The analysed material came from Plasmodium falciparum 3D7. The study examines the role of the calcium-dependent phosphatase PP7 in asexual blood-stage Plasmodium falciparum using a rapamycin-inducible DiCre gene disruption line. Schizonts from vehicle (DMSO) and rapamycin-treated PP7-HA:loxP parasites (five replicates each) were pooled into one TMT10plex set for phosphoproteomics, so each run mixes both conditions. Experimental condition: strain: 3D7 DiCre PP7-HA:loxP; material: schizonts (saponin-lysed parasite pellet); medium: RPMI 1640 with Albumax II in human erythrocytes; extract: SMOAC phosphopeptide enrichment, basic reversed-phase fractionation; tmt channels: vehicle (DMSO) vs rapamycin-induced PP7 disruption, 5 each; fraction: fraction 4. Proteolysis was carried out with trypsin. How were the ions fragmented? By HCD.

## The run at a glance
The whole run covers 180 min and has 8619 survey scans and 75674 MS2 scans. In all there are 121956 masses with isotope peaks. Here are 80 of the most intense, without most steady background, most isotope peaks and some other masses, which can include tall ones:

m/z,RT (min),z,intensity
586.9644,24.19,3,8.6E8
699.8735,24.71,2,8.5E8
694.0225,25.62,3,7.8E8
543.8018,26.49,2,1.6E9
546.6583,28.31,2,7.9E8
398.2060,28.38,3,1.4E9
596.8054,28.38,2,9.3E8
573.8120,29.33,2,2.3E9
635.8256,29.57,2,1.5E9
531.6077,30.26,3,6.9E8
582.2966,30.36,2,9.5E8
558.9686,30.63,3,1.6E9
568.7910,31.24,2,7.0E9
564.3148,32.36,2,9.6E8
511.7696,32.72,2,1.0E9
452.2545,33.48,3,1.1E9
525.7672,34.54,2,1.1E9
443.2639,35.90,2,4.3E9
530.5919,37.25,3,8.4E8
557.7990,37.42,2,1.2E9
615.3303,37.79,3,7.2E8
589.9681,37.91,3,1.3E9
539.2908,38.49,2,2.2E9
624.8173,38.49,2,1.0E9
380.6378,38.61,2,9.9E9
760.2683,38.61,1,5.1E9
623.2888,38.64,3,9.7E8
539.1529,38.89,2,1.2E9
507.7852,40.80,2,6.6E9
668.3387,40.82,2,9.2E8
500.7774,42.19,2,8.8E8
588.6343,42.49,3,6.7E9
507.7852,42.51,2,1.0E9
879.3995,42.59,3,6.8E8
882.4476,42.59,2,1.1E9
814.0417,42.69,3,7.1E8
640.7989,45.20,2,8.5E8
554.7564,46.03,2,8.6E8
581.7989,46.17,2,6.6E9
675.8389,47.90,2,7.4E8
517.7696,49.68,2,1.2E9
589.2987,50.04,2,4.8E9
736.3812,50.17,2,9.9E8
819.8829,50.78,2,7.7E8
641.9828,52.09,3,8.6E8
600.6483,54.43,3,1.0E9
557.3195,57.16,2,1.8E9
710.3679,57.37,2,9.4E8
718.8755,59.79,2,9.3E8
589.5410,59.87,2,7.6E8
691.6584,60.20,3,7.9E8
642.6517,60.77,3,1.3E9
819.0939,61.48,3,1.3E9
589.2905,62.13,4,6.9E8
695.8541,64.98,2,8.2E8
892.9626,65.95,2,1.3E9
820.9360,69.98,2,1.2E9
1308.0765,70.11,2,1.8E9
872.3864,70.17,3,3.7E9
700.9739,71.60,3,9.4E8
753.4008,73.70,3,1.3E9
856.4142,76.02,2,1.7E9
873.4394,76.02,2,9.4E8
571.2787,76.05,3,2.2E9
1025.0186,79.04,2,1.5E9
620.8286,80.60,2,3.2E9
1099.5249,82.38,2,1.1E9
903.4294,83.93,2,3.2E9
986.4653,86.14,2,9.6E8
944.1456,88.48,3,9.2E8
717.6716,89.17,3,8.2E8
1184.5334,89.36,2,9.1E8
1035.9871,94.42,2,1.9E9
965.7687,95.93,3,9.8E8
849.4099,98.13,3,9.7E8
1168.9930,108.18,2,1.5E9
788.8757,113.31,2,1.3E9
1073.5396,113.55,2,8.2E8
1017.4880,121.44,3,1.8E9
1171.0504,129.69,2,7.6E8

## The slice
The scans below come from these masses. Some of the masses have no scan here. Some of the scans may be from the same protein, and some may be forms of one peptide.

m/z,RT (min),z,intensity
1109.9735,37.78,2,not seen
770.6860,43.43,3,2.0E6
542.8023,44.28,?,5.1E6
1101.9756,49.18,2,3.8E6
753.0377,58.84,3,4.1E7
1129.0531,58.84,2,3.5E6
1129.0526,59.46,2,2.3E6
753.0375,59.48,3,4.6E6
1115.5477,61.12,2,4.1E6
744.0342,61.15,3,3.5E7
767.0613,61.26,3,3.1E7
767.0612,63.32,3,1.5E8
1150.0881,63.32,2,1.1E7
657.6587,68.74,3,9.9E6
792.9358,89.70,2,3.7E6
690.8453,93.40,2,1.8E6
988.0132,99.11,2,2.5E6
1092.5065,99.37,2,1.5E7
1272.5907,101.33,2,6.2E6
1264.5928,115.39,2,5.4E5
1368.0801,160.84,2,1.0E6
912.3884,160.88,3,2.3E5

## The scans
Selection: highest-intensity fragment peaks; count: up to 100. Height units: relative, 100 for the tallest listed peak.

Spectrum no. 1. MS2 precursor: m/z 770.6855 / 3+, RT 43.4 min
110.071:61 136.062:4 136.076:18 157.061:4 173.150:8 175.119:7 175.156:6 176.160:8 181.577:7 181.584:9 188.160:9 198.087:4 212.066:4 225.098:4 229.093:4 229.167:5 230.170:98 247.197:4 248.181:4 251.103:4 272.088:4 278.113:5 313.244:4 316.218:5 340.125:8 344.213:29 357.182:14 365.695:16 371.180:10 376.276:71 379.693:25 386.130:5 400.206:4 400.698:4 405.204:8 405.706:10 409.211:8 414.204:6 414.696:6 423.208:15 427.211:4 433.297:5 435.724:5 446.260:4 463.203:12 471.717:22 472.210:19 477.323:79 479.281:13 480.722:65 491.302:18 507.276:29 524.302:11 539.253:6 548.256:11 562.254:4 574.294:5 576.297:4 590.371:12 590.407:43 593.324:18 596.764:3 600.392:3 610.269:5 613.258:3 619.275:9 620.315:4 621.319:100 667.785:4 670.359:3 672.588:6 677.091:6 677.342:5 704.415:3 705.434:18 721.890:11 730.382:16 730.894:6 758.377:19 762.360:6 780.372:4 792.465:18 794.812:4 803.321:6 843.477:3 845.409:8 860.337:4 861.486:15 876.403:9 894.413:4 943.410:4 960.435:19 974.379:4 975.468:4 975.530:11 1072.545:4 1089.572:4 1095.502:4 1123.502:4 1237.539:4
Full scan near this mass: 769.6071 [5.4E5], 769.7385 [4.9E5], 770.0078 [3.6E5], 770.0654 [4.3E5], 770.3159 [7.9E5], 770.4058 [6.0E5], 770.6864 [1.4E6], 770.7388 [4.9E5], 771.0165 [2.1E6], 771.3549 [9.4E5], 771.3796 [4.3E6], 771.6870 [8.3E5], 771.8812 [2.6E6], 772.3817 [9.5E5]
Fragment annotation:
376.28 y1
477.32 y2
590.41 y3
705.43 y4
792.47 y5
344.21 b1
507.28 b2
621.32 b3
758.38 b4
379.69 b4²⁺
845.41 b5
423.21 b5²⁺
960.44 b6
480.72 b6²⁺
1123.50 b7
562.25 b7²⁺
1237.54 b8
619.28 b8²⁺
861.49 y6-H3PO4
975.53 y7-H3PO4
1089.57 y8-H3PO4
371.18 b4-NH3²⁺
414.20 b5-H2O²⁺
414.70 b5-NH3²⁺
943.41 b6-NH3
471.72 b6-H2O²⁺
472.21 b6-NH3²⁺
610.27 b8-H2O²⁺
667.79 b9-NH3²⁺
316.22 a1
479.28 a2
593.32 a3
730.38 a4
1095.50 a7
225.10 HS internal
229.09 NN internal
278.11 YN internal
340.13 HSD internal
110.07 immonium H
136.08 immonium Y
230.17 tag ion
Plausible peptides:
* [+229.1629]-NYNHSDYNNS[+79.9663]SDITK[+229.1629] [95%]

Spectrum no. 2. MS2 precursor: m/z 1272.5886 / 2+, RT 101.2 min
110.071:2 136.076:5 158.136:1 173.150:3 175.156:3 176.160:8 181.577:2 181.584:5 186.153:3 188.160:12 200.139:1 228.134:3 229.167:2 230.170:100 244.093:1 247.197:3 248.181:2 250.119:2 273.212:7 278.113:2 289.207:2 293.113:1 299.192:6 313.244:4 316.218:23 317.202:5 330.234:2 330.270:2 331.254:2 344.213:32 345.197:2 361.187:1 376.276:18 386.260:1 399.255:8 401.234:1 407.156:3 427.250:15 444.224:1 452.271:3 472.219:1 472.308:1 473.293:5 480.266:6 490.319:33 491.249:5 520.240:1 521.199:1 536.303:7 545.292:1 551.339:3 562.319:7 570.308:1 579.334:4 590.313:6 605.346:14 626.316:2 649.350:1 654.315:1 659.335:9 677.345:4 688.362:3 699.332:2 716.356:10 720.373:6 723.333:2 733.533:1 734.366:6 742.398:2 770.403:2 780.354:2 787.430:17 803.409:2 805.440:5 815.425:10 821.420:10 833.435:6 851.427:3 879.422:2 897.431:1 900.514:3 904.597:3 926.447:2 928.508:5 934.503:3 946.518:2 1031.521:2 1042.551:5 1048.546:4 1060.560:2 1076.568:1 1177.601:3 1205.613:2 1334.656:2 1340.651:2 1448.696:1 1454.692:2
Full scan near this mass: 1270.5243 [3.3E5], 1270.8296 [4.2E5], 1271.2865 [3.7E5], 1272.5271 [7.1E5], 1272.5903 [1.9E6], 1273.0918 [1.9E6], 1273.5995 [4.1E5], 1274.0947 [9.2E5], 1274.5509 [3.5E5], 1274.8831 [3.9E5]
Fragment annotation:
376.28 y1
490.32 y2
605.35 y3
720.37 y4
821.42 y5
934.50 y6
1048.55 y7
1177.60 y8
1340.65 y9
1454.69 y10
344.21 b1
491.25 b2
654.32 b3
472.31 y2-H2O
473.29 y2-NH3
803.41 y5-H2O
1031.52 y7-NH3
427.25 b2-CH4SO
590.31 b3-CH4SO
723.33 b4-H3PO4
780.35 b5-H3PO4
879.42 b6-H3PO4
316.22 a1
626.32 a3
407.16 NYE internal
520.24 INYE internal
521.20 NYEN internal
136.08 immonium Y
230.17 tag ion
Plausible peptides:
* [+229.1629]-NM[+15.9949]YS[+79.9663]GVINYENITDDNK[+229.1629] [99%]

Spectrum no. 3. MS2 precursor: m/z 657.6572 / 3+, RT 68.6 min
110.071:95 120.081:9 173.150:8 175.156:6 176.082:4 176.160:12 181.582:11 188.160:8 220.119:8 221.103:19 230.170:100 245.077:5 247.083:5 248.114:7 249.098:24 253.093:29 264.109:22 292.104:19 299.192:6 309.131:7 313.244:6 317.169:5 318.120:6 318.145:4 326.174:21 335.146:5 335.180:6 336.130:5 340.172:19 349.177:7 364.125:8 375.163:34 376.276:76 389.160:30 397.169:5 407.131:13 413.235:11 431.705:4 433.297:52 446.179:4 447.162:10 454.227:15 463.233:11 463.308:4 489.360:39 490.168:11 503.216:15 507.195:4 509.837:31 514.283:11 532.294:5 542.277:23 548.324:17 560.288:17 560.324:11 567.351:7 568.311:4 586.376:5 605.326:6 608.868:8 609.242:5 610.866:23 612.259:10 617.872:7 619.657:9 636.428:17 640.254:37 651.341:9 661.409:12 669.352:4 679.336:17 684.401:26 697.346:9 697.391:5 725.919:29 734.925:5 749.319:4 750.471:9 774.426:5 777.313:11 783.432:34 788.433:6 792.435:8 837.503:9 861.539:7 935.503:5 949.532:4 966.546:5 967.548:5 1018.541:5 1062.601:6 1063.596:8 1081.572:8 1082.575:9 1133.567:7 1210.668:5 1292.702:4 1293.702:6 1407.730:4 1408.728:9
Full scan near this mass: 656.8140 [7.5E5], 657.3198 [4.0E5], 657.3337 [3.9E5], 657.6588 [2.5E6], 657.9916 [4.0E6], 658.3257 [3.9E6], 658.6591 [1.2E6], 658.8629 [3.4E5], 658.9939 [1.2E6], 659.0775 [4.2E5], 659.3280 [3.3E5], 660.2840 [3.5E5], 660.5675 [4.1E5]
Fragment annotation:
376.28 y1
489.36 y2
636.43 y3
750.47 y4
837.50 y5
966.55 y6
1081.57 y7
397.17 b1
640.25 b3
777.31 b4
389.16 b4²⁺
503.22 b6²⁺
413.24 b2-H3PO4
542.28 b3-H3PO4
679.34 b4-H3PO4
340.17 b4-H3PO4²⁺
454.23 b6-H3PO4²⁺
612.26 a3
749.32 a4
110.07 immonium H
120.08 immonium F
230.17 tag ion
967.55 y6 13C
1082.58 y7 13C
Plausible peptides:
* [+229.1629]-S[+79.9663]NEHIDESNFIK[+229.1629] [99%]

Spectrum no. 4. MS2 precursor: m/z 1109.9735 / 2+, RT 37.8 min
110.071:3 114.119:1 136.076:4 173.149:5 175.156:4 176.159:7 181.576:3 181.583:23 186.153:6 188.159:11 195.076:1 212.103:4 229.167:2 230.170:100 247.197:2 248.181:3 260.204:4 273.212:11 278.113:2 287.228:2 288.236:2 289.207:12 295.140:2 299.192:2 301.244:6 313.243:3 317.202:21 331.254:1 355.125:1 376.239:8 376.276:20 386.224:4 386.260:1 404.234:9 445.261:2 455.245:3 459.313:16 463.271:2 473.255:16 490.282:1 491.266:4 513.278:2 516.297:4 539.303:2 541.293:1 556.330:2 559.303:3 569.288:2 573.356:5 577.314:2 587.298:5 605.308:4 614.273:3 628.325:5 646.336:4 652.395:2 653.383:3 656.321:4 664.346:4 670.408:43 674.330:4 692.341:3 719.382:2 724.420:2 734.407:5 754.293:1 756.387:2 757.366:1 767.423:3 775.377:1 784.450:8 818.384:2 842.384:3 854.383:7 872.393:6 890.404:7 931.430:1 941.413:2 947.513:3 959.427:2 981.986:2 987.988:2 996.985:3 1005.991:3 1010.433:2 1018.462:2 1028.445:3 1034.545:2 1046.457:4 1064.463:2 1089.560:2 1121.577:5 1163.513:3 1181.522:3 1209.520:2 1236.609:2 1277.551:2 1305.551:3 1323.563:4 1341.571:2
Fragment annotation:
376.28 y1
734.41 y4
317.20 b1
404.23 b2
491.27 b3
605.31 b4
692.34 b5
459.31 y2-CH4SO
573.36 y3-CH4SO
670.41 y4-CH4SO
784.45 y5-CH4SO
947.51 y6-CH4SO
1034.55 y7-CH4SO
386.22 b2-H2O
473.26 b3-H2O
587.30 b4-H2O
674.33 b5-H2O
775.38 b6-CH4SO
890.40 b7-CH4SO
289.21 a1
376.24 a2
463.27 a3
577.31 a4
664.35 a5
136.08 immonium Y
230.17 tag ion
Plausible peptides:
* [+229.1629]-SSSNSM[+15.9949]DS[+79.9663]SYNPNM[+15.9949]K[+229.1629] [40%]
* [+229.1629]-SSSNSM[+15.9949]DSSY[+79.9663]NPNM[+15.9949]K[+229.1629] [30%]
* [+229.1629]-SSSNSM[+15.9949]DSS[+79.9663]YNPNM[+15.9949]K[+229.1629] [20%]
Positional isomers that this scan does not fully resolve.

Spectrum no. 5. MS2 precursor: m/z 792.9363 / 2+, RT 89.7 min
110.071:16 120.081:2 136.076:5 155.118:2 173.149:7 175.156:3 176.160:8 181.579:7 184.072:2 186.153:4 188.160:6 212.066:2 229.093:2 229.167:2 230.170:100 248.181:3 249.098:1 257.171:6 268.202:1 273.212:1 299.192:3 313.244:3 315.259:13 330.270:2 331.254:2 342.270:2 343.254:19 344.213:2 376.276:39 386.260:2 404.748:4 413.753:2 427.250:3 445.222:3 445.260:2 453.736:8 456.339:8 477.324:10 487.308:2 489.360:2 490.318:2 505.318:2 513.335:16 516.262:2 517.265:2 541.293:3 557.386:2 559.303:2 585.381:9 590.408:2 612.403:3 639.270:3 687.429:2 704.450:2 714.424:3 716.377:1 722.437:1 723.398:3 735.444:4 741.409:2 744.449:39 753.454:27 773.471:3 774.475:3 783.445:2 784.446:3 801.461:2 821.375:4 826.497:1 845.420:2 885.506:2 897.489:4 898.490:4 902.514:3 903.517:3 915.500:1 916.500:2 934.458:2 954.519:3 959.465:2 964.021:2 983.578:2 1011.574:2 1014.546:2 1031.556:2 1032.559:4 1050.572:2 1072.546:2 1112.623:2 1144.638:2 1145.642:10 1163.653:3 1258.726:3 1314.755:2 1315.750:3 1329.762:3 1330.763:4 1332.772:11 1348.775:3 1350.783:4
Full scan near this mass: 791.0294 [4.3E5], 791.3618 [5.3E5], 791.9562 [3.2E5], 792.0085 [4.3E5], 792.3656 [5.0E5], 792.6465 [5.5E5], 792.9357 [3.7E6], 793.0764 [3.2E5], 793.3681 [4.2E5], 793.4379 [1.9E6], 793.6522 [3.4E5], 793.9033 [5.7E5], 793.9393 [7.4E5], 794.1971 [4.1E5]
Fragment annotation:
376.28 y1
477.32 y2
590.41 y3
704.45 y4
343.25 b1
456.34 b2
585.38 b3
714.42 b4
687.43 y4-NH3
344.21 y4-NH3²⁺
773.47 y5-H3PO4
902.51 y6-H3PO4
1031.56 y7-H3PO4
1144.64 y8-H3PO4
783.45 b5-H3PO4
897.49 b6-H3PO4
315.26 a1
557.39 a3
230.17 tag ion
898.49 b6-H3PO4 13C
Plausible peptides:
* [+229.1629]-ILEES[+79.9663]NITK[+229.1629] [99%]

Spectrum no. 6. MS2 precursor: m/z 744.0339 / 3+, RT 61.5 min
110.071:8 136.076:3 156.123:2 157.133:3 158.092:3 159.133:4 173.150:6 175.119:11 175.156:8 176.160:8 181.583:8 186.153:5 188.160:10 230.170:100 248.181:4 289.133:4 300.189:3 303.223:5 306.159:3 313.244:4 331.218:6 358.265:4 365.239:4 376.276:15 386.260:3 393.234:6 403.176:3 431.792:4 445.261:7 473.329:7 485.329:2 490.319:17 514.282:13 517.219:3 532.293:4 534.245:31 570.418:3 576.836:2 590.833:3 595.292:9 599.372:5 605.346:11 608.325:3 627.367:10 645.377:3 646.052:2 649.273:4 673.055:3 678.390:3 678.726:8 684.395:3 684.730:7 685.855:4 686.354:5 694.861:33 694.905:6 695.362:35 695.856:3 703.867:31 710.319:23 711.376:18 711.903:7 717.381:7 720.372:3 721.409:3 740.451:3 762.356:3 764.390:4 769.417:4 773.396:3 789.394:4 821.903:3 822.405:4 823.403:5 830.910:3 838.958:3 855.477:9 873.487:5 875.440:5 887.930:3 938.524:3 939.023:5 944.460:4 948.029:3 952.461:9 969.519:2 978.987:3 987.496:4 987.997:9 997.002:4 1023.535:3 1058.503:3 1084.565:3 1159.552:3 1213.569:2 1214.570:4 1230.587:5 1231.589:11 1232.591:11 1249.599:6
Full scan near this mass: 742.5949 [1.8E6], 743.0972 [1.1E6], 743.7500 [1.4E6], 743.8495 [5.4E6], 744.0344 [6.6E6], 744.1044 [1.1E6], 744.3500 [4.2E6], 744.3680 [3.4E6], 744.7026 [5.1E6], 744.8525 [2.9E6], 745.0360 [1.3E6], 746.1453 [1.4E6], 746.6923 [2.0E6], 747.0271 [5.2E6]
Fragment annotation:
376.28 y1
490.32 y2
605.35 y3
720.37 y4
393.23 b1
595.29 b3
710.32 b4
823.40 b5
590.83 b6²⁺
358.27 y1-H2O
789.39 y5-H3PO4
952.46 y6-H3PO4
711.90 y8-H3PO4²⁺
769.42 y9-H3PO4²⁺
764.39 b9-H3PO4²⁺
821.90 b10-H3PO4²⁺
365.24 a1
711.38 precursor-H3PO4³⁺
136.08 immonium Y
230.17 tag ion
822.41 b10-H3PO4²⁺ 13C
Plausible peptides:
* [+229.1629]-YSDDIK[+229.1629]YS[+79.9663]DDNK[+229.1629] [99%]

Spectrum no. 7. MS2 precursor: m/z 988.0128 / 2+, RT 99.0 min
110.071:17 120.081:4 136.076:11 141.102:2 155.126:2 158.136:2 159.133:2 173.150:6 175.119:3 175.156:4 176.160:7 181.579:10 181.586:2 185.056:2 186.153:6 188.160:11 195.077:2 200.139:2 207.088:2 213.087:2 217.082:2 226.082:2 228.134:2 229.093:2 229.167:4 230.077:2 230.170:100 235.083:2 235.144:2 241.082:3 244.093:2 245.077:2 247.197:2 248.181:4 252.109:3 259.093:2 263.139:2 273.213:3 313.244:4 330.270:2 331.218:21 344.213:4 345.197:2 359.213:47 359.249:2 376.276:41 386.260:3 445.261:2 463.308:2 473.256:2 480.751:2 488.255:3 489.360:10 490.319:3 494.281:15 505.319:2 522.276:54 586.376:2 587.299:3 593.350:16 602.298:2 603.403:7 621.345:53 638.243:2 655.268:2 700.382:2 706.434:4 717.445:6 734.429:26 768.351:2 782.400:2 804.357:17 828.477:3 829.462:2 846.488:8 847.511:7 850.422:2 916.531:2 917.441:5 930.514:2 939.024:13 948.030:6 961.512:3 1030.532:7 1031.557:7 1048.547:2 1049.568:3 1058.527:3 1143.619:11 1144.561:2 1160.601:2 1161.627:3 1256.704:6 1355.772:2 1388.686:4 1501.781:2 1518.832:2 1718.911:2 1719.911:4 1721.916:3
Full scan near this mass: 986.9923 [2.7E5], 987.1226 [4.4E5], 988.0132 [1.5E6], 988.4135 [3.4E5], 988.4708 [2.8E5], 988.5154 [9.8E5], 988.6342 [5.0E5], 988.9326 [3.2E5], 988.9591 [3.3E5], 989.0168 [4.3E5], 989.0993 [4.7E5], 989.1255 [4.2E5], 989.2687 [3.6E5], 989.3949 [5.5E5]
Fragment annotation:
376.28 y1
489.36 y2
603.40 y3
717.45 y4
846.49 y5
961.51 y6
359.21 b1
522.28 b2
621.35 b3
734.43 b4
847.51 b5
359.25 y1-NH3
586.38 y3-NH3
828.48 y5-H2O
829.46 y5-NH3
1030.53 y7-H3PO4
1143.62 y8-H3PO4
1256.70 y9-H3PO4
1355.77 y10-H3PO4
1518.83 y11-H3PO4
916.53 b6-H3PO4
1031.56 b7-H3PO4
1160.60 b8-H3PO4
1388.69 b10-H3PO4
1501.78 b11-H3PO4
331.22 a1
494.28 a2
593.35 a3
706.43 a4
939.02 precursor-H3PO4²⁺
200.14 NI-CO internal
217.08 DE-CO internal
226.08 EN-H2O internal
228.13 NI internal
229.09 NN internal
235.14 YV-CO internal
244.09 EN internal
245.08 DE internal
263.14 YV internal
136.08 immonium Y
230.17 tag ion
Plausible peptides:
* [+229.1629]-EYVILS[+79.9663]DENNIK[+229.1629] [99%]

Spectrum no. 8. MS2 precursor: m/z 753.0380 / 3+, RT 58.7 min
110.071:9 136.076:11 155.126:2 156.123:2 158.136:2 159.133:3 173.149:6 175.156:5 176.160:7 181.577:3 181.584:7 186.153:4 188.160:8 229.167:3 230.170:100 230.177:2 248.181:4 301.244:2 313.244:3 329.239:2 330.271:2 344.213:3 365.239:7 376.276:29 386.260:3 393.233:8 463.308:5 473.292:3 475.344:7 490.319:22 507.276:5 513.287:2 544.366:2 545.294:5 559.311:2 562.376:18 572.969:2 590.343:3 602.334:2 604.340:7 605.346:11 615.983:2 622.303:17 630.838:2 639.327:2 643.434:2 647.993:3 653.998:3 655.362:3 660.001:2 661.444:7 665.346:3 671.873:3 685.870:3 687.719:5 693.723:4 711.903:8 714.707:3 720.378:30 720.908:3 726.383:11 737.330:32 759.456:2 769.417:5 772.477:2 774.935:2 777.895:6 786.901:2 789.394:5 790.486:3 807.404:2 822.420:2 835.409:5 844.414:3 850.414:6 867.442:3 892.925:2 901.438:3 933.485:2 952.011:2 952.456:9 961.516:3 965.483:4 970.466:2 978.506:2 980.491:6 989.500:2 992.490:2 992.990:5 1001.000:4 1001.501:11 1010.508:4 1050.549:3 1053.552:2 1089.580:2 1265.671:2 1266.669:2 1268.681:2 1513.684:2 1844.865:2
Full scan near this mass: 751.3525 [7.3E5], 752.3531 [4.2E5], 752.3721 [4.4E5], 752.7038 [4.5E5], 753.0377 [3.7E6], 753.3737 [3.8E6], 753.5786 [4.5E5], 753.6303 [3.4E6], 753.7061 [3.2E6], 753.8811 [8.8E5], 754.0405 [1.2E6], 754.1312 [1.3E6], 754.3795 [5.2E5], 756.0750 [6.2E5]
Fragment annotation:
376.28 y1
490.32 y2
605.35 y3
720.38 y4
393.23 b1
507.28 b2
622.30 b3
737.33 b4
850.41 b5
604.34 b6²⁺
685.87 b7²⁺
473.29 y2-NH3
789.39 y5-H3PO4
952.46 y6-H3PO4
655.36 y7-H3PO4²⁺
711.90 y8-H3PO4²⁺
769.42 y9-H3PO4²⁺
777.90 b9-H3PO4²⁺
835.41 b10-H3PO4²⁺
365.24 a1
822.42 a5
136.08 immonium Y
230.17 tag ion
Plausible peptides:
* [+229.1629]-YNDDIK[+229.1629]YS[+79.9663]DDNK[+229.1629] [99%]

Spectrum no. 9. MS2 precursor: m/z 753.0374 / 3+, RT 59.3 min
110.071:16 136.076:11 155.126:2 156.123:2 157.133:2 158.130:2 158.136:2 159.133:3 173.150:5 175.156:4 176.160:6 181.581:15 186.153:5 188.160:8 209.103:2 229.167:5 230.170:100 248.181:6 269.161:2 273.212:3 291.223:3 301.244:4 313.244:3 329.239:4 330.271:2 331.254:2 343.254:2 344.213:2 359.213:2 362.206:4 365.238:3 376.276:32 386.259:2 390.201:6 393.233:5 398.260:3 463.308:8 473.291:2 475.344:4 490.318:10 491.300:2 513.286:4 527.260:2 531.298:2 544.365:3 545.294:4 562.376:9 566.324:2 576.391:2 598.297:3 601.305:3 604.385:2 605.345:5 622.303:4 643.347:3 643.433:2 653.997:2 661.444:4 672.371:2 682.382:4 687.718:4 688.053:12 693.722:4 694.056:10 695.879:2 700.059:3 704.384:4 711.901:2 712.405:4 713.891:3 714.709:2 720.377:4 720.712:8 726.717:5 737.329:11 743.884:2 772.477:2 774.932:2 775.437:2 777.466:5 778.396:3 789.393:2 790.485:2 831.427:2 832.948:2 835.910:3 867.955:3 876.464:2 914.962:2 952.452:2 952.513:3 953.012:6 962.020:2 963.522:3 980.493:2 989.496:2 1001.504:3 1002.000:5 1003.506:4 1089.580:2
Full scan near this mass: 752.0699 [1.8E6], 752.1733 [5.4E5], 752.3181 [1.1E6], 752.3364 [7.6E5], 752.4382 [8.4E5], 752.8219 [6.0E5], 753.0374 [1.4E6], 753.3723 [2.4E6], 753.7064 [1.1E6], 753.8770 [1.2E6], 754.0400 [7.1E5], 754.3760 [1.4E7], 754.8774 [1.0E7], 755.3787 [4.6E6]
The same precursor as scan 8. Shared peaks include that scan's b1, b3, b4, y1, y2, y3 and y4.
Fragment annotation:
376.28 y1
490.32 y2
605.35 y3
720.38 y4
393.23 b1
622.30 b3
737.33 b4
473.29 y2-NH3
789.39 y5-H3PO4
952.45 y6-H3PO4
711.90 y8-H3PO4²⁺
365.24 a1
136.08 immonium Y
230.17 tag ion
Plausible peptides:
* [+229.1629]-YNDDIK[+229.1629]YS[+79.9663]DDNK[+229.1629] [98%]

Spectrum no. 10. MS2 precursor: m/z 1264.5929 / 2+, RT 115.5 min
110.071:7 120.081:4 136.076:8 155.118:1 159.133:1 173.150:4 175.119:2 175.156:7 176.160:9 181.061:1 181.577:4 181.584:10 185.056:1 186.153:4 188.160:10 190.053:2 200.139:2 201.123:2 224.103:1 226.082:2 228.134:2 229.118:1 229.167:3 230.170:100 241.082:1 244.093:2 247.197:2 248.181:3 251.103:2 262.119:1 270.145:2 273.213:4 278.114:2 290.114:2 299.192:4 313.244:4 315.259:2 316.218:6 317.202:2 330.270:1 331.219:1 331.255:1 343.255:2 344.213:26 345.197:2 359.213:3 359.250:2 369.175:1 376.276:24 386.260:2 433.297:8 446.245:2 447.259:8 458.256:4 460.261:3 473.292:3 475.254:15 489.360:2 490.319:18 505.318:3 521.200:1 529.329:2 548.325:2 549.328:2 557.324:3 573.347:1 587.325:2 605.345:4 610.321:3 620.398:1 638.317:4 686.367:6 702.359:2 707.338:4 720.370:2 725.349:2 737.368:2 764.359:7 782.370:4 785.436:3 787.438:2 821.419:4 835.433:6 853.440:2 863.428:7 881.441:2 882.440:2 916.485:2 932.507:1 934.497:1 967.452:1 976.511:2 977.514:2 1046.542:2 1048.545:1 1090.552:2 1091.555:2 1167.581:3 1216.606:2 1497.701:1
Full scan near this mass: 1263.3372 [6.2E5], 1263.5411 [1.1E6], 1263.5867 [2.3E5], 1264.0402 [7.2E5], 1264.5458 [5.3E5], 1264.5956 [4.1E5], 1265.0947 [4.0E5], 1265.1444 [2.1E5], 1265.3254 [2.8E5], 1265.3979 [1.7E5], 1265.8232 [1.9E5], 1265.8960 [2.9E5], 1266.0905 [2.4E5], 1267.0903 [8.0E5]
Compared with scan 2, this peptide measures about 15.99 Da lighter. Recurring here: that scan's b1, y1, y2, y3, y4, y5, y6 and y7. Shifted by that mass: scan 2's b2 to 475.25, b3 to 638.32.
Fragment annotation:
376.28 y1
490.32 y2
605.35 y3
720.37 y4
821.42 y5
934.50 y6
1048.55 y7
344.21 b1
475.25 b2
638.32 b3
725.35 b4
782.37 b5
881.44 b6
359.25 y1-NH3
473.29 y2-NH3
702.36 y4-H2O
916.49 y6-H2O
707.34 b4-H2O
764.36 b5-H2O
863.43 b6-H2O
976.51 b7-H2O
1090.55 b8-H2O
316.22 a1
447.26 a2
610.32 a3
853.44 a6
136.08 immonium Y
230.17 tag ion
882.44 b6 13C
977.51 b7-H2O 13C
1091.56 b8-H2O 13C
Plausible peptides:
* [+229.1629]-NMYSGVINY[+79.9663]ENITDDNK[+229.1629] [75%]
* [+229.1629]-NMYS[+79.9663]GVINYENITDDNK[+229.1629] [20%]
Positional isomers that this scan does not fully resolve.

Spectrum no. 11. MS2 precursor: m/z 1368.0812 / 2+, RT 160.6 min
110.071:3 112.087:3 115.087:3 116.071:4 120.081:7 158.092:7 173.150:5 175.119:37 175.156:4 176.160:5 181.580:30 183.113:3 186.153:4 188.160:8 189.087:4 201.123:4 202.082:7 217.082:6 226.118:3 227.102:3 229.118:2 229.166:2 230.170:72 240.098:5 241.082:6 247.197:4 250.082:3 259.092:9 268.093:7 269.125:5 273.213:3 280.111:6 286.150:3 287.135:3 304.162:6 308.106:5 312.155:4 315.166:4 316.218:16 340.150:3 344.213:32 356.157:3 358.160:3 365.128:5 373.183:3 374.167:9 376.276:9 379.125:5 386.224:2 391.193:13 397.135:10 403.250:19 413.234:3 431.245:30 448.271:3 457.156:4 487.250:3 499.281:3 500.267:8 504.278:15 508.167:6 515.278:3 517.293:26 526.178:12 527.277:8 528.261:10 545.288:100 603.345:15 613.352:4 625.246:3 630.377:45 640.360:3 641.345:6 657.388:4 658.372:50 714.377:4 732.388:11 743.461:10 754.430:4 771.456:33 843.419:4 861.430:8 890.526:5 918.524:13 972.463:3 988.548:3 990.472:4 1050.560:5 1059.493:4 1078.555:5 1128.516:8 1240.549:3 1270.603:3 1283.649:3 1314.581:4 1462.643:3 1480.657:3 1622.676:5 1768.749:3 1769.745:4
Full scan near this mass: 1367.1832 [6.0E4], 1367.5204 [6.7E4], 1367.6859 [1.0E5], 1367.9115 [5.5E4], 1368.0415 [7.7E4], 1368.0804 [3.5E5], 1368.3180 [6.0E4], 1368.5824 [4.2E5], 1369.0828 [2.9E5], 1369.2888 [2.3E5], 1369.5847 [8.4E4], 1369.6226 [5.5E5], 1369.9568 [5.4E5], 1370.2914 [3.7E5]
Fragment annotation:
175.12 y1
304.16 y2
391.19 y3
504.28 y4
603.35 y5
732.39 y6
861.43 y7
990.47 y8
344.21 b1
431.25 b2
545.29 b3
658.37 b4
771.46 b5
918.52 b6
1078.56 b7
158.09 y1-NH3
286.15 y2-H2O
287.14 y2-NH3
373.18 y3-H2O
374.17 y3-NH3
487.25 y4-NH3
714.38 y6-H2O
843.42 y7-H2O
972.46 y8-H2O
1059.49 y9-H3PO4
413.23 b2-H2O
527.28 b3-H2O
528.26 b3-NH3
640.36 b4-H2O
641.35 b4-NH3
754.43 b5-NH3
316.22 a1
403.25 a2
517.29 a3
630.38 a4
743.46 a5
890.53 a6
1050.56 a7
183.11 LS-H2O internal
189.09 SE-CO internal
201.12 LS internal
202.08 SN internal
217.08 SE internal
229.12 EV internal
241.08 EE-H2O internal
259.09 EE internal
280.11 FC[+57.0215]-CO internal
308.11 FC[+57.0215] internal
315.17 SNI internal
340.15 EEV-H2O internal
358.16 EEV internal
365.13 C[+57.0215]FG internal
112.09 immonium R-NH3
120.08 immonium F
230.17 tag ion
Plausible peptides:
* [+229.1629]-NSNILFC[+57.0215]FGES[+79.9663]S[+79.9663]EEEVLSER [99%]

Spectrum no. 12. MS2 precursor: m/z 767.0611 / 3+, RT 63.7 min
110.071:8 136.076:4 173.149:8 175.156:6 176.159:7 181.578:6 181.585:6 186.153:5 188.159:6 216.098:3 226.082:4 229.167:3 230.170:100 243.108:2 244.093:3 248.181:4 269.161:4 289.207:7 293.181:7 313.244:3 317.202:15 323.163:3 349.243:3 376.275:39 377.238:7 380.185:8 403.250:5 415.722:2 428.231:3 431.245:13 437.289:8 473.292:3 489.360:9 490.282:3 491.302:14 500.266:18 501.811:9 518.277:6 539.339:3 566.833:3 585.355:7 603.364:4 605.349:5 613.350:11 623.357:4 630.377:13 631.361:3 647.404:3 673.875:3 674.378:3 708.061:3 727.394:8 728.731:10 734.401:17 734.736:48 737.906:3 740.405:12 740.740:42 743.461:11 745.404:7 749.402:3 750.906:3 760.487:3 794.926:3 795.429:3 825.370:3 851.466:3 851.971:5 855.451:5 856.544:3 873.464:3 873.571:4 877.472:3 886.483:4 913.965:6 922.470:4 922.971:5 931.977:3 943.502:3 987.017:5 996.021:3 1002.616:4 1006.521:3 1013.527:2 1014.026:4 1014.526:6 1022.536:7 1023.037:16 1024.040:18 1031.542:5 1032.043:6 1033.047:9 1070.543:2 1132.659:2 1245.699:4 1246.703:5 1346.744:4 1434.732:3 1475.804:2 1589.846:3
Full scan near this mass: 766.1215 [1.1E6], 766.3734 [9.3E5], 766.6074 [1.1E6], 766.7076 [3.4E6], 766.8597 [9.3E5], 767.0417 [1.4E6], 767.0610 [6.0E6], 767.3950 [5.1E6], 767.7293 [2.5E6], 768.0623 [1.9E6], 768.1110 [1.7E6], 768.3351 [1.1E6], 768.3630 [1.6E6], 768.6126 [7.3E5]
Fragment annotation:
376.28 y1
491.30 y2
647.40 y3
760.49 y4
873.57 y5
437.29 y5²⁺
1002.62 y6
501.81 y6²⁺
1245.70 y8
623.36 y8²⁺
1346.74 y9
673.88 y9²⁺
737.91 y10²⁺
794.93 y11²⁺
851.47 y12²⁺
317.20 b1
431.25 b2
825.37 b5
473.29 y2-H2O
630.38 y3-NH3
743.46 y4-NH3
856.54 y5-NH3
500.27 b3-H3PO4
613.35 b4-H3PO4
727.39 b5-H3PO4
855.45 b6-H3PO4
1070.54 b8-H3PO4
289.21 a1
403.25 a2
734.40 precursor-H3PO4³⁺
230.17 tag ion
674.38 y9²⁺ 13C
795.43 y11²⁺ 13C
851.97 y12²⁺ 13C
1246.70 y8 13C
Plausible peptides:
* [+229.1629]-SNS[+79.9663]LNQTNEEIIRDK[+229.1629] [98%]

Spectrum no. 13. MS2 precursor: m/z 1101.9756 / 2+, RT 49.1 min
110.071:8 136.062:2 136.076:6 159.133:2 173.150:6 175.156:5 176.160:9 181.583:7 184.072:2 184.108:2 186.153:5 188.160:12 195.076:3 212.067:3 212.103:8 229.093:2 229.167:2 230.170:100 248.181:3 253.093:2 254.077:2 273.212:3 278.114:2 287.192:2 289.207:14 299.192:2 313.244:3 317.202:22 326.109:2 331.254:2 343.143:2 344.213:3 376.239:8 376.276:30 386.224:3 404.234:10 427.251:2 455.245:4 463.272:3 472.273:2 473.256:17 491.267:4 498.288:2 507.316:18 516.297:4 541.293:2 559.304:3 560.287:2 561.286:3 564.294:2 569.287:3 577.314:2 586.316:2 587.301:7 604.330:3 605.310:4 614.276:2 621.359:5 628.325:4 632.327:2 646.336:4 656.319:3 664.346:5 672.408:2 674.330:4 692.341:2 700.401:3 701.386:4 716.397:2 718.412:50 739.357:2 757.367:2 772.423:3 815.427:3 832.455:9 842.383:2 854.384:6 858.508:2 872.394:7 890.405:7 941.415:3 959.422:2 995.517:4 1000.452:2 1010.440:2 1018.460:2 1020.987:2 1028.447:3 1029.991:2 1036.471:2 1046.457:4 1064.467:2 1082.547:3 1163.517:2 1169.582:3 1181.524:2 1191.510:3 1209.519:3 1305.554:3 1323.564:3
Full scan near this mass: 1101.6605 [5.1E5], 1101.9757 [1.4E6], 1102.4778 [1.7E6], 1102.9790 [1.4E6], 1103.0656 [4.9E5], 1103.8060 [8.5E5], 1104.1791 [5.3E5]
Fragment annotation:
376.28 y1
507.32 y2
621.36 y3
718.41 y4
832.46 y5
995.52 y6
1082.55 y7
1169.58 y8
317.20 b1
404.23 b2
491.27 b3
605.31 b4
604.33 y3-NH3
700.40 y4-H2O
701.39 y4-NH3
815.43 y5-NH3
386.22 b2-H2O
473.26 b3-H2O
587.30 b4-H2O
674.33 b5-H3PO4
289.21 a1
376.24 a2
463.27 a3
577.31 a4
184.11 NP-CO internal
212.10 NP internal
278.11 YN internal
343.14 PNM internal
136.08 immonium Y
230.17 tag ion
Plausible peptides:
* [+229.1629]-SSSNS[+79.9663]M[+15.9949]DSSYNPNMK[+229.1629] [70%]
* [+229.1629]-SSSNSM[+15.9949]DS[+79.9663]SYNPNMK[+229.1629] [30%]
Positional isomers that this scan does not fully resolve.

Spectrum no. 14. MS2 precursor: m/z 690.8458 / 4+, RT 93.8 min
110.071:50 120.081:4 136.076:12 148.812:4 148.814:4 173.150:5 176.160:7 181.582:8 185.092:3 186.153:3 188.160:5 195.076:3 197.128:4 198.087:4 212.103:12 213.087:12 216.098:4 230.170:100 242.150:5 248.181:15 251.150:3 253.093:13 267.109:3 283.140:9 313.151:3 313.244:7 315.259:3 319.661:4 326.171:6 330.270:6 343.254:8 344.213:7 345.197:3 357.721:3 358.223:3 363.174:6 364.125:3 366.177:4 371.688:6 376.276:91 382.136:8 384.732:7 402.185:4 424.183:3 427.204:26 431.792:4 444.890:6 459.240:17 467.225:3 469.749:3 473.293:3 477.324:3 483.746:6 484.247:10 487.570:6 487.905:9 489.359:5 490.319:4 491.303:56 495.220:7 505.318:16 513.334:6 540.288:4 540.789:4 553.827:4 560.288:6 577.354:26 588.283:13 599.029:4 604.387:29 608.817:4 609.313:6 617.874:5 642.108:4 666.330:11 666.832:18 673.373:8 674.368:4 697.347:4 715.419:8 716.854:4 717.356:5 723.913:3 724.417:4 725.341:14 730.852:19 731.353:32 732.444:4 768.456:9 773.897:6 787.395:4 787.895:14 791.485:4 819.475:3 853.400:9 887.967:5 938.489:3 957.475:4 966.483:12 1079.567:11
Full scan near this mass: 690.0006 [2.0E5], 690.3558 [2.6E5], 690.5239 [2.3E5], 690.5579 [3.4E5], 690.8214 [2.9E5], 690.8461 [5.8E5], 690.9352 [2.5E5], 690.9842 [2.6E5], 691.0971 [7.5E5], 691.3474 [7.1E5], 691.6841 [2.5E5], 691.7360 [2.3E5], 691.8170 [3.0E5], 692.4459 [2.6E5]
Fragment annotation:
376.28 y1
491.30 y2
604.39 y3
732.44 y4
819.48 y5
344.21 b1
459.24 b2
588.28 b3
725.34 b4
363.17 b4²⁺
853.40 b5
427.20 b5²⁺
966.48 b6
483.75 b6²⁺
1079.57 b7
540.29 b7²⁺
608.82 b8²⁺
666.33 b9²⁺
730.85 b10²⁺
487.57 b10³⁺
787.40 b11²⁺
473.29 y2-H2O
715.42 y4-NH3
357.72 y4-H2O²⁺
560.29 a3
697.35 a4
938.49 a6
198.09 SQ-H2O internal
216.10 SQ internal
242.15 QI internal
251.15 LH internal
253.09 HD internal
267.11 EH internal
364.13 DEH-H2O internal
366.18 LHD internal
382.14 DEH internal
495.22 LHDE internal
110.07 immonium H
230.17 tag ion
358.22 y4-H2O²⁺ 13C
484.25 b6²⁺ 13C
487.91 b10³⁺ 13C
540.79 b7²⁺ 13C
609.31 b8²⁺ 13C
666.83 b9²⁺ 13C
731.35 b10²⁺ 13C
787.90 b11²⁺ 13C
Plausible peptides:
* [+229.1629]-NDEHQILHDEILS[+79.9663]SSQLDK[+229.1629] with an M+1 precursor [50%]
* [+229.1629]-NDEHQILHDEILSS[+79.9663]SQLDK[+229.1629] with an M+1 precursor [40%]
* [+229.1629]-NDEHQILHDEILSSS[+79.9663]QLDK[+229.1629] with an M+1 precursor [5%]
Positional isomers that this scan does not fully resolve.

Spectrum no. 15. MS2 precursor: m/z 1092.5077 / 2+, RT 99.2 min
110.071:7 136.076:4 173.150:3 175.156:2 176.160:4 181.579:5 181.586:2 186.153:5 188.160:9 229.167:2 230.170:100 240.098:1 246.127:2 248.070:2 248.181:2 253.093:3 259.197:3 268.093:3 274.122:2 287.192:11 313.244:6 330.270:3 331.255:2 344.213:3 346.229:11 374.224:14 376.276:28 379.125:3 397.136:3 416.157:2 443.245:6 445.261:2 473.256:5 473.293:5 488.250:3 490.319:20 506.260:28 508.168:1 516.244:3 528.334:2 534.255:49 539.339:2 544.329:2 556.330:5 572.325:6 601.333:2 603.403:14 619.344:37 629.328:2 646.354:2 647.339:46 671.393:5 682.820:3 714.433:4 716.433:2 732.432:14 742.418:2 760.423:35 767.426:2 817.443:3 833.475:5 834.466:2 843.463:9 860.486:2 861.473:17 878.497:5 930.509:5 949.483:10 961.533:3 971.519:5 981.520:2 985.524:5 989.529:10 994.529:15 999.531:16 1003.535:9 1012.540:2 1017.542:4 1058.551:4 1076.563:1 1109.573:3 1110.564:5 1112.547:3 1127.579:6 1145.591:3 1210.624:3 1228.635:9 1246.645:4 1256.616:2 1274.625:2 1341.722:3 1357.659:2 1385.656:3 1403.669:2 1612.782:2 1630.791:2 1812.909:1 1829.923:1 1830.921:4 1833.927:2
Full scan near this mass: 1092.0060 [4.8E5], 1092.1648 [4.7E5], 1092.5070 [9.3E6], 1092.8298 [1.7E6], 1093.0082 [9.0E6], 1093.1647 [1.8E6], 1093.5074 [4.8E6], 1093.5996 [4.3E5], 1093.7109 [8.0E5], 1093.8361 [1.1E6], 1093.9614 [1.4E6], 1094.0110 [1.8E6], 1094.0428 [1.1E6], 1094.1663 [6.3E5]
Fragment annotation:
376.28 y1
490.32 y2
603.40 y3
287.19 b1
374.22 b2
534.26 b3
647.34 b4
760.42 b5
861.47 b6
989.53 b7
473.29 y2-NH3
714.43 y4-H2O
930.51 y6-H3PO4
516.24 b3-H2O
629.33 b4-H2O
742.42 b5-H2O
843.46 b6-H2O
971.52 b7-H2O
1058.55 b8-H3PO4
259.20 a1
346.23 a2
506.26 a3
619.34 a4
732.43 a5
833.48 a6
961.53 a7
246.13 C[+57.0215]L-CO internal
248.07 SC[+57.0215] internal
274.12 C[+57.0215]L internal
488.25 C[+57.0215]LLT internal
230.17 tag ion
Plausible peptides:
* [+229.1629]-GSC[+57.0215]LLTQS[+79.9663]S[+79.9663]EELNK[+229.1629] [65%]
* [+229.1629]-GSC[+57.0215]LLT[+79.9663]QSS[+79.9663]EELNK[+229.1629] [35%]
Positional isomers that this scan does not fully resolve.

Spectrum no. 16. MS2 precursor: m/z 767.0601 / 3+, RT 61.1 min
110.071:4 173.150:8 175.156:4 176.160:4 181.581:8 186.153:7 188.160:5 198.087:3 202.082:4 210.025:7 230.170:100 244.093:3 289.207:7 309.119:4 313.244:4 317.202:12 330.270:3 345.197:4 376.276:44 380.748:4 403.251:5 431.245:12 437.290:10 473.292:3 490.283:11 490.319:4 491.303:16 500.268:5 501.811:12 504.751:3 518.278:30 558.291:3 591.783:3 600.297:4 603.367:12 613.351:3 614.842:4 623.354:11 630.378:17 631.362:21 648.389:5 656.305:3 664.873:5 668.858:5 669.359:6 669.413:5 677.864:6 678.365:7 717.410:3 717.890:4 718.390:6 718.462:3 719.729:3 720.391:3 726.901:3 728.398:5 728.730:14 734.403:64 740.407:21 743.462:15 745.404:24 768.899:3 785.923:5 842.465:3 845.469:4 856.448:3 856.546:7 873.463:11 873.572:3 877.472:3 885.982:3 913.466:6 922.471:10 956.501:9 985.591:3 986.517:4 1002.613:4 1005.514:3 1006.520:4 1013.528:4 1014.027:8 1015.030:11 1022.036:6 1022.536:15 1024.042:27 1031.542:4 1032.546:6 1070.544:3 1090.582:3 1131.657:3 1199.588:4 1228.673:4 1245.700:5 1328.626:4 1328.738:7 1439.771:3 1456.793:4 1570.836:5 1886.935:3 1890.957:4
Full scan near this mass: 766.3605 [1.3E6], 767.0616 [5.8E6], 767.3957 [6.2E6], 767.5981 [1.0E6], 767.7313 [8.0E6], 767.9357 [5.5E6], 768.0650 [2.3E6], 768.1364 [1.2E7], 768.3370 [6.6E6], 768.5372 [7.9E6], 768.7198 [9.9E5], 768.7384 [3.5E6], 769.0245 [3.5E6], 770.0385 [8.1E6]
The same precursor as scan 12, but 3 min earlier. A modification may sit on another residue here, which would move the fragments between the two sites. The peaks in common include that scan's y1, y2, y5, y5²⁺, y6, y6²⁺, y8 and y8²⁺.
Fragment annotation:
376.28 y1
491.30 y2
380.75 y4²⁺
873.57 y5
437.29 y5²⁺
1002.61 y6
501.81 y6²⁺
1131.66 y7
1245.70 y8
623.35 y8²⁺
317.20 b1
431.25 b2
518.28 b3
631.36 b4
745.40 b5
873.46 b6
473.29 y2-H2O
630.38 y3-NH3
743.46 y4-NH3
856.55 y5-NH3
985.59 y6-NH3
1228.67 y8-NH3
614.84 y8-NH3²⁺
1328.74 y9-H3PO4
664.87 y9-H3PO4²⁺
1456.79 y10-H3PO4
1570.84 y11-H3PO4
785.92 y11-H3PO4²⁺
842.47 y12-H3PO4²⁺
885.98 y13-H3PO4²⁺
500.27 b3-H2O
613.35 b4-H2O
956.50 b7-H3PO4
1070.54 b8-H3PO4
1199.59 b9-H3PO4
1328.63 b10-H3PO4
913.47 b14-H3PO4²⁺
289.21 a1
403.25 a2
490.28 a3
603.37 a4
717.41 a5
845.47 a6
734.40 precursor-H3PO4³⁺
202.08 NS internal
244.09 NE internal
230.17 tag ion
Plausible peptides:
* [+229.1629]-SNSLNQT[+79.9663]NEEIIRDK[+229.1629] [99%]

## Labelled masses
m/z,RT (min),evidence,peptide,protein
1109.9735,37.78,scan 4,[+229.1629]-SSSNSM[+15.9949]DS[+79.9663]SYNPNM[+15.9949]K[+229.1629] (site uncertain),AP2 domain transcription factor AP2Tel (C6KT65)
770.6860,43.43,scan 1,[+229.1629]-NYNHSDYNNS[+79.9663]SDITK[+229.1629],AP2 domain transcription factor AP2Tel (C6KT65)
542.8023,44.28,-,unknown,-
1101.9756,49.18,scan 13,[+229.1629]-SSSNS[+79.9663]M[+15.9949]DSSYNPNMK[+229.1629] (site uncertain),AP2 domain transcription factor AP2Tel (C6KT65)
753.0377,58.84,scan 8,[+229.1629]-YNDDIK[+229.1629]YS[+79.9663]DDNK[+229.1629],AP2 domain transcription factor AP2Tel (C6KT65)
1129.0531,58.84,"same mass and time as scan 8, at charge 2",[+229.1629]-YNDDIK[+229.1629]YS[+79.9663]DDNK[+229.1629],AP2 domain transcription factor AP2Tel (C6KT65)
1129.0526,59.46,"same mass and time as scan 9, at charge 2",[+229.1629]-YNDDIK[+229.1629]YS[+79.9663]DDNK[+229.1629],AP2 domain transcription factor AP2Tel (C6KT65)
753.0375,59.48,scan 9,[+229.1629]-YNDDIK[+229.1629]YS[+79.9663]DDNK[+229.1629],AP2 domain transcription factor AP2Tel (C6KT65)
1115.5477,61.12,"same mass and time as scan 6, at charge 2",[+229.1629]-YSDDIK[+229.1629]YS[+79.9663]DDNK[+229.1629],AP2 domain transcription factor AP2Tel (C6KT65)
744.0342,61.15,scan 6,[+229.1629]-YSDDIK[+229.1629]YS[+79.9663]DDNK[+229.1629],AP2 domain transcription factor AP2Tel (C6KT65)
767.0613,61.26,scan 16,[+229.1629]-SNSLNQT[+79.9663]NEEIIRDK[+229.1629],"Inner membrane complex protein 1f, putative (A0A5K1K988)"
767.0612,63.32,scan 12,[+229.1629]-SNS[+79.9663]LNQTNEEIIRDK[+229.1629],"Inner membrane complex protein 1f, putative (A0A5K1K988)"
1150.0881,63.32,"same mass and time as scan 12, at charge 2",[+229.1629]-SNS[+79.9663]LNQTNEEIIRDK[+229.1629],"Inner membrane complex protein 1f, putative (A0A5K1K988)"
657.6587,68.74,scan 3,[+229.1629]-S[+79.9663]NEHIDESNFIK[+229.1629],AP2 domain transcription factor AP2Tel (C6KT65)
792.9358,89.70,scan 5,[+229.1629]-ILEES[+79.9663]NITK[+229.1629],"Inner membrane complex protein 1f, putative (A0A5K1K988)"
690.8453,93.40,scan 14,[+229.1629]-NDEHQILHDEILS[+79.9663]SSQLDK[+229.1629] with an M+1 precursor (site uncertain),AP2 domain transcription factor AP2Tel (C6KT65)
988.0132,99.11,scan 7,[+229.1629]-EYVILS[+79.9663]DENNIK[+229.1629],AP2 domain transcription factor AP2Tel (C6KT65)
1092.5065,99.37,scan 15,[+229.1629]-GSC[+57.0215]LLTQS[+79.9663]S[+79.9663]EELNK[+229.1629] (site uncertain),AP2 domain transcription factor AP2Tel (C6KT65)
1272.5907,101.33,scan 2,[+229.1629]-NM[+15.9949]YS[+79.9663]GVINYENITDDNK[+229.1629],"Inner membrane complex protein 1f, putative (A0A5K1K988)"
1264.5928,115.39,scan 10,[+229.1629]-NMYSGVINY[+79.9663]ENITDDNK[+229.1629] (site uncertain),"Inner membrane complex protein 1f, putative (A0A5K1K988)"
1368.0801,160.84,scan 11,[+229.1629]-NSNILFC[+57.0215]FGES[+79.9663]S[+79.9663]EEEVLSER,AP2 domain transcription factor AP2Tel (C6KT65)
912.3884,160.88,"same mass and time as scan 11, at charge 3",[+229.1629]-NSNILFC[+57.0215]FGES[+79.9663]S[+79.9663]EEEVLSER,AP2 domain transcription factor AP2Tel (C6KT65)

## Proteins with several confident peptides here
- Scans 1, 3, 4, 6, 7, 8, 9, 11, 13, 14 and 15: 9 peptides of AP2 domain transcription factor AP2Tel (PF3D7_0622900, C6KT65). These scans cover residues 155-166, 633-651, 769-788, 1027-1038, 1051-1062, 1280-1291, 1490-1503, 1666-1680 and 1935-1949 of its 1989 residues.
- Scans 2, 5, 10, 12 and 16: 3 peptides of Inner membrane complex protein 1f, putative (PF3D7_1351700, A0A5K1K988). These scans cover residues 56-64, 100-114 and 464-480 of its 1318 residues.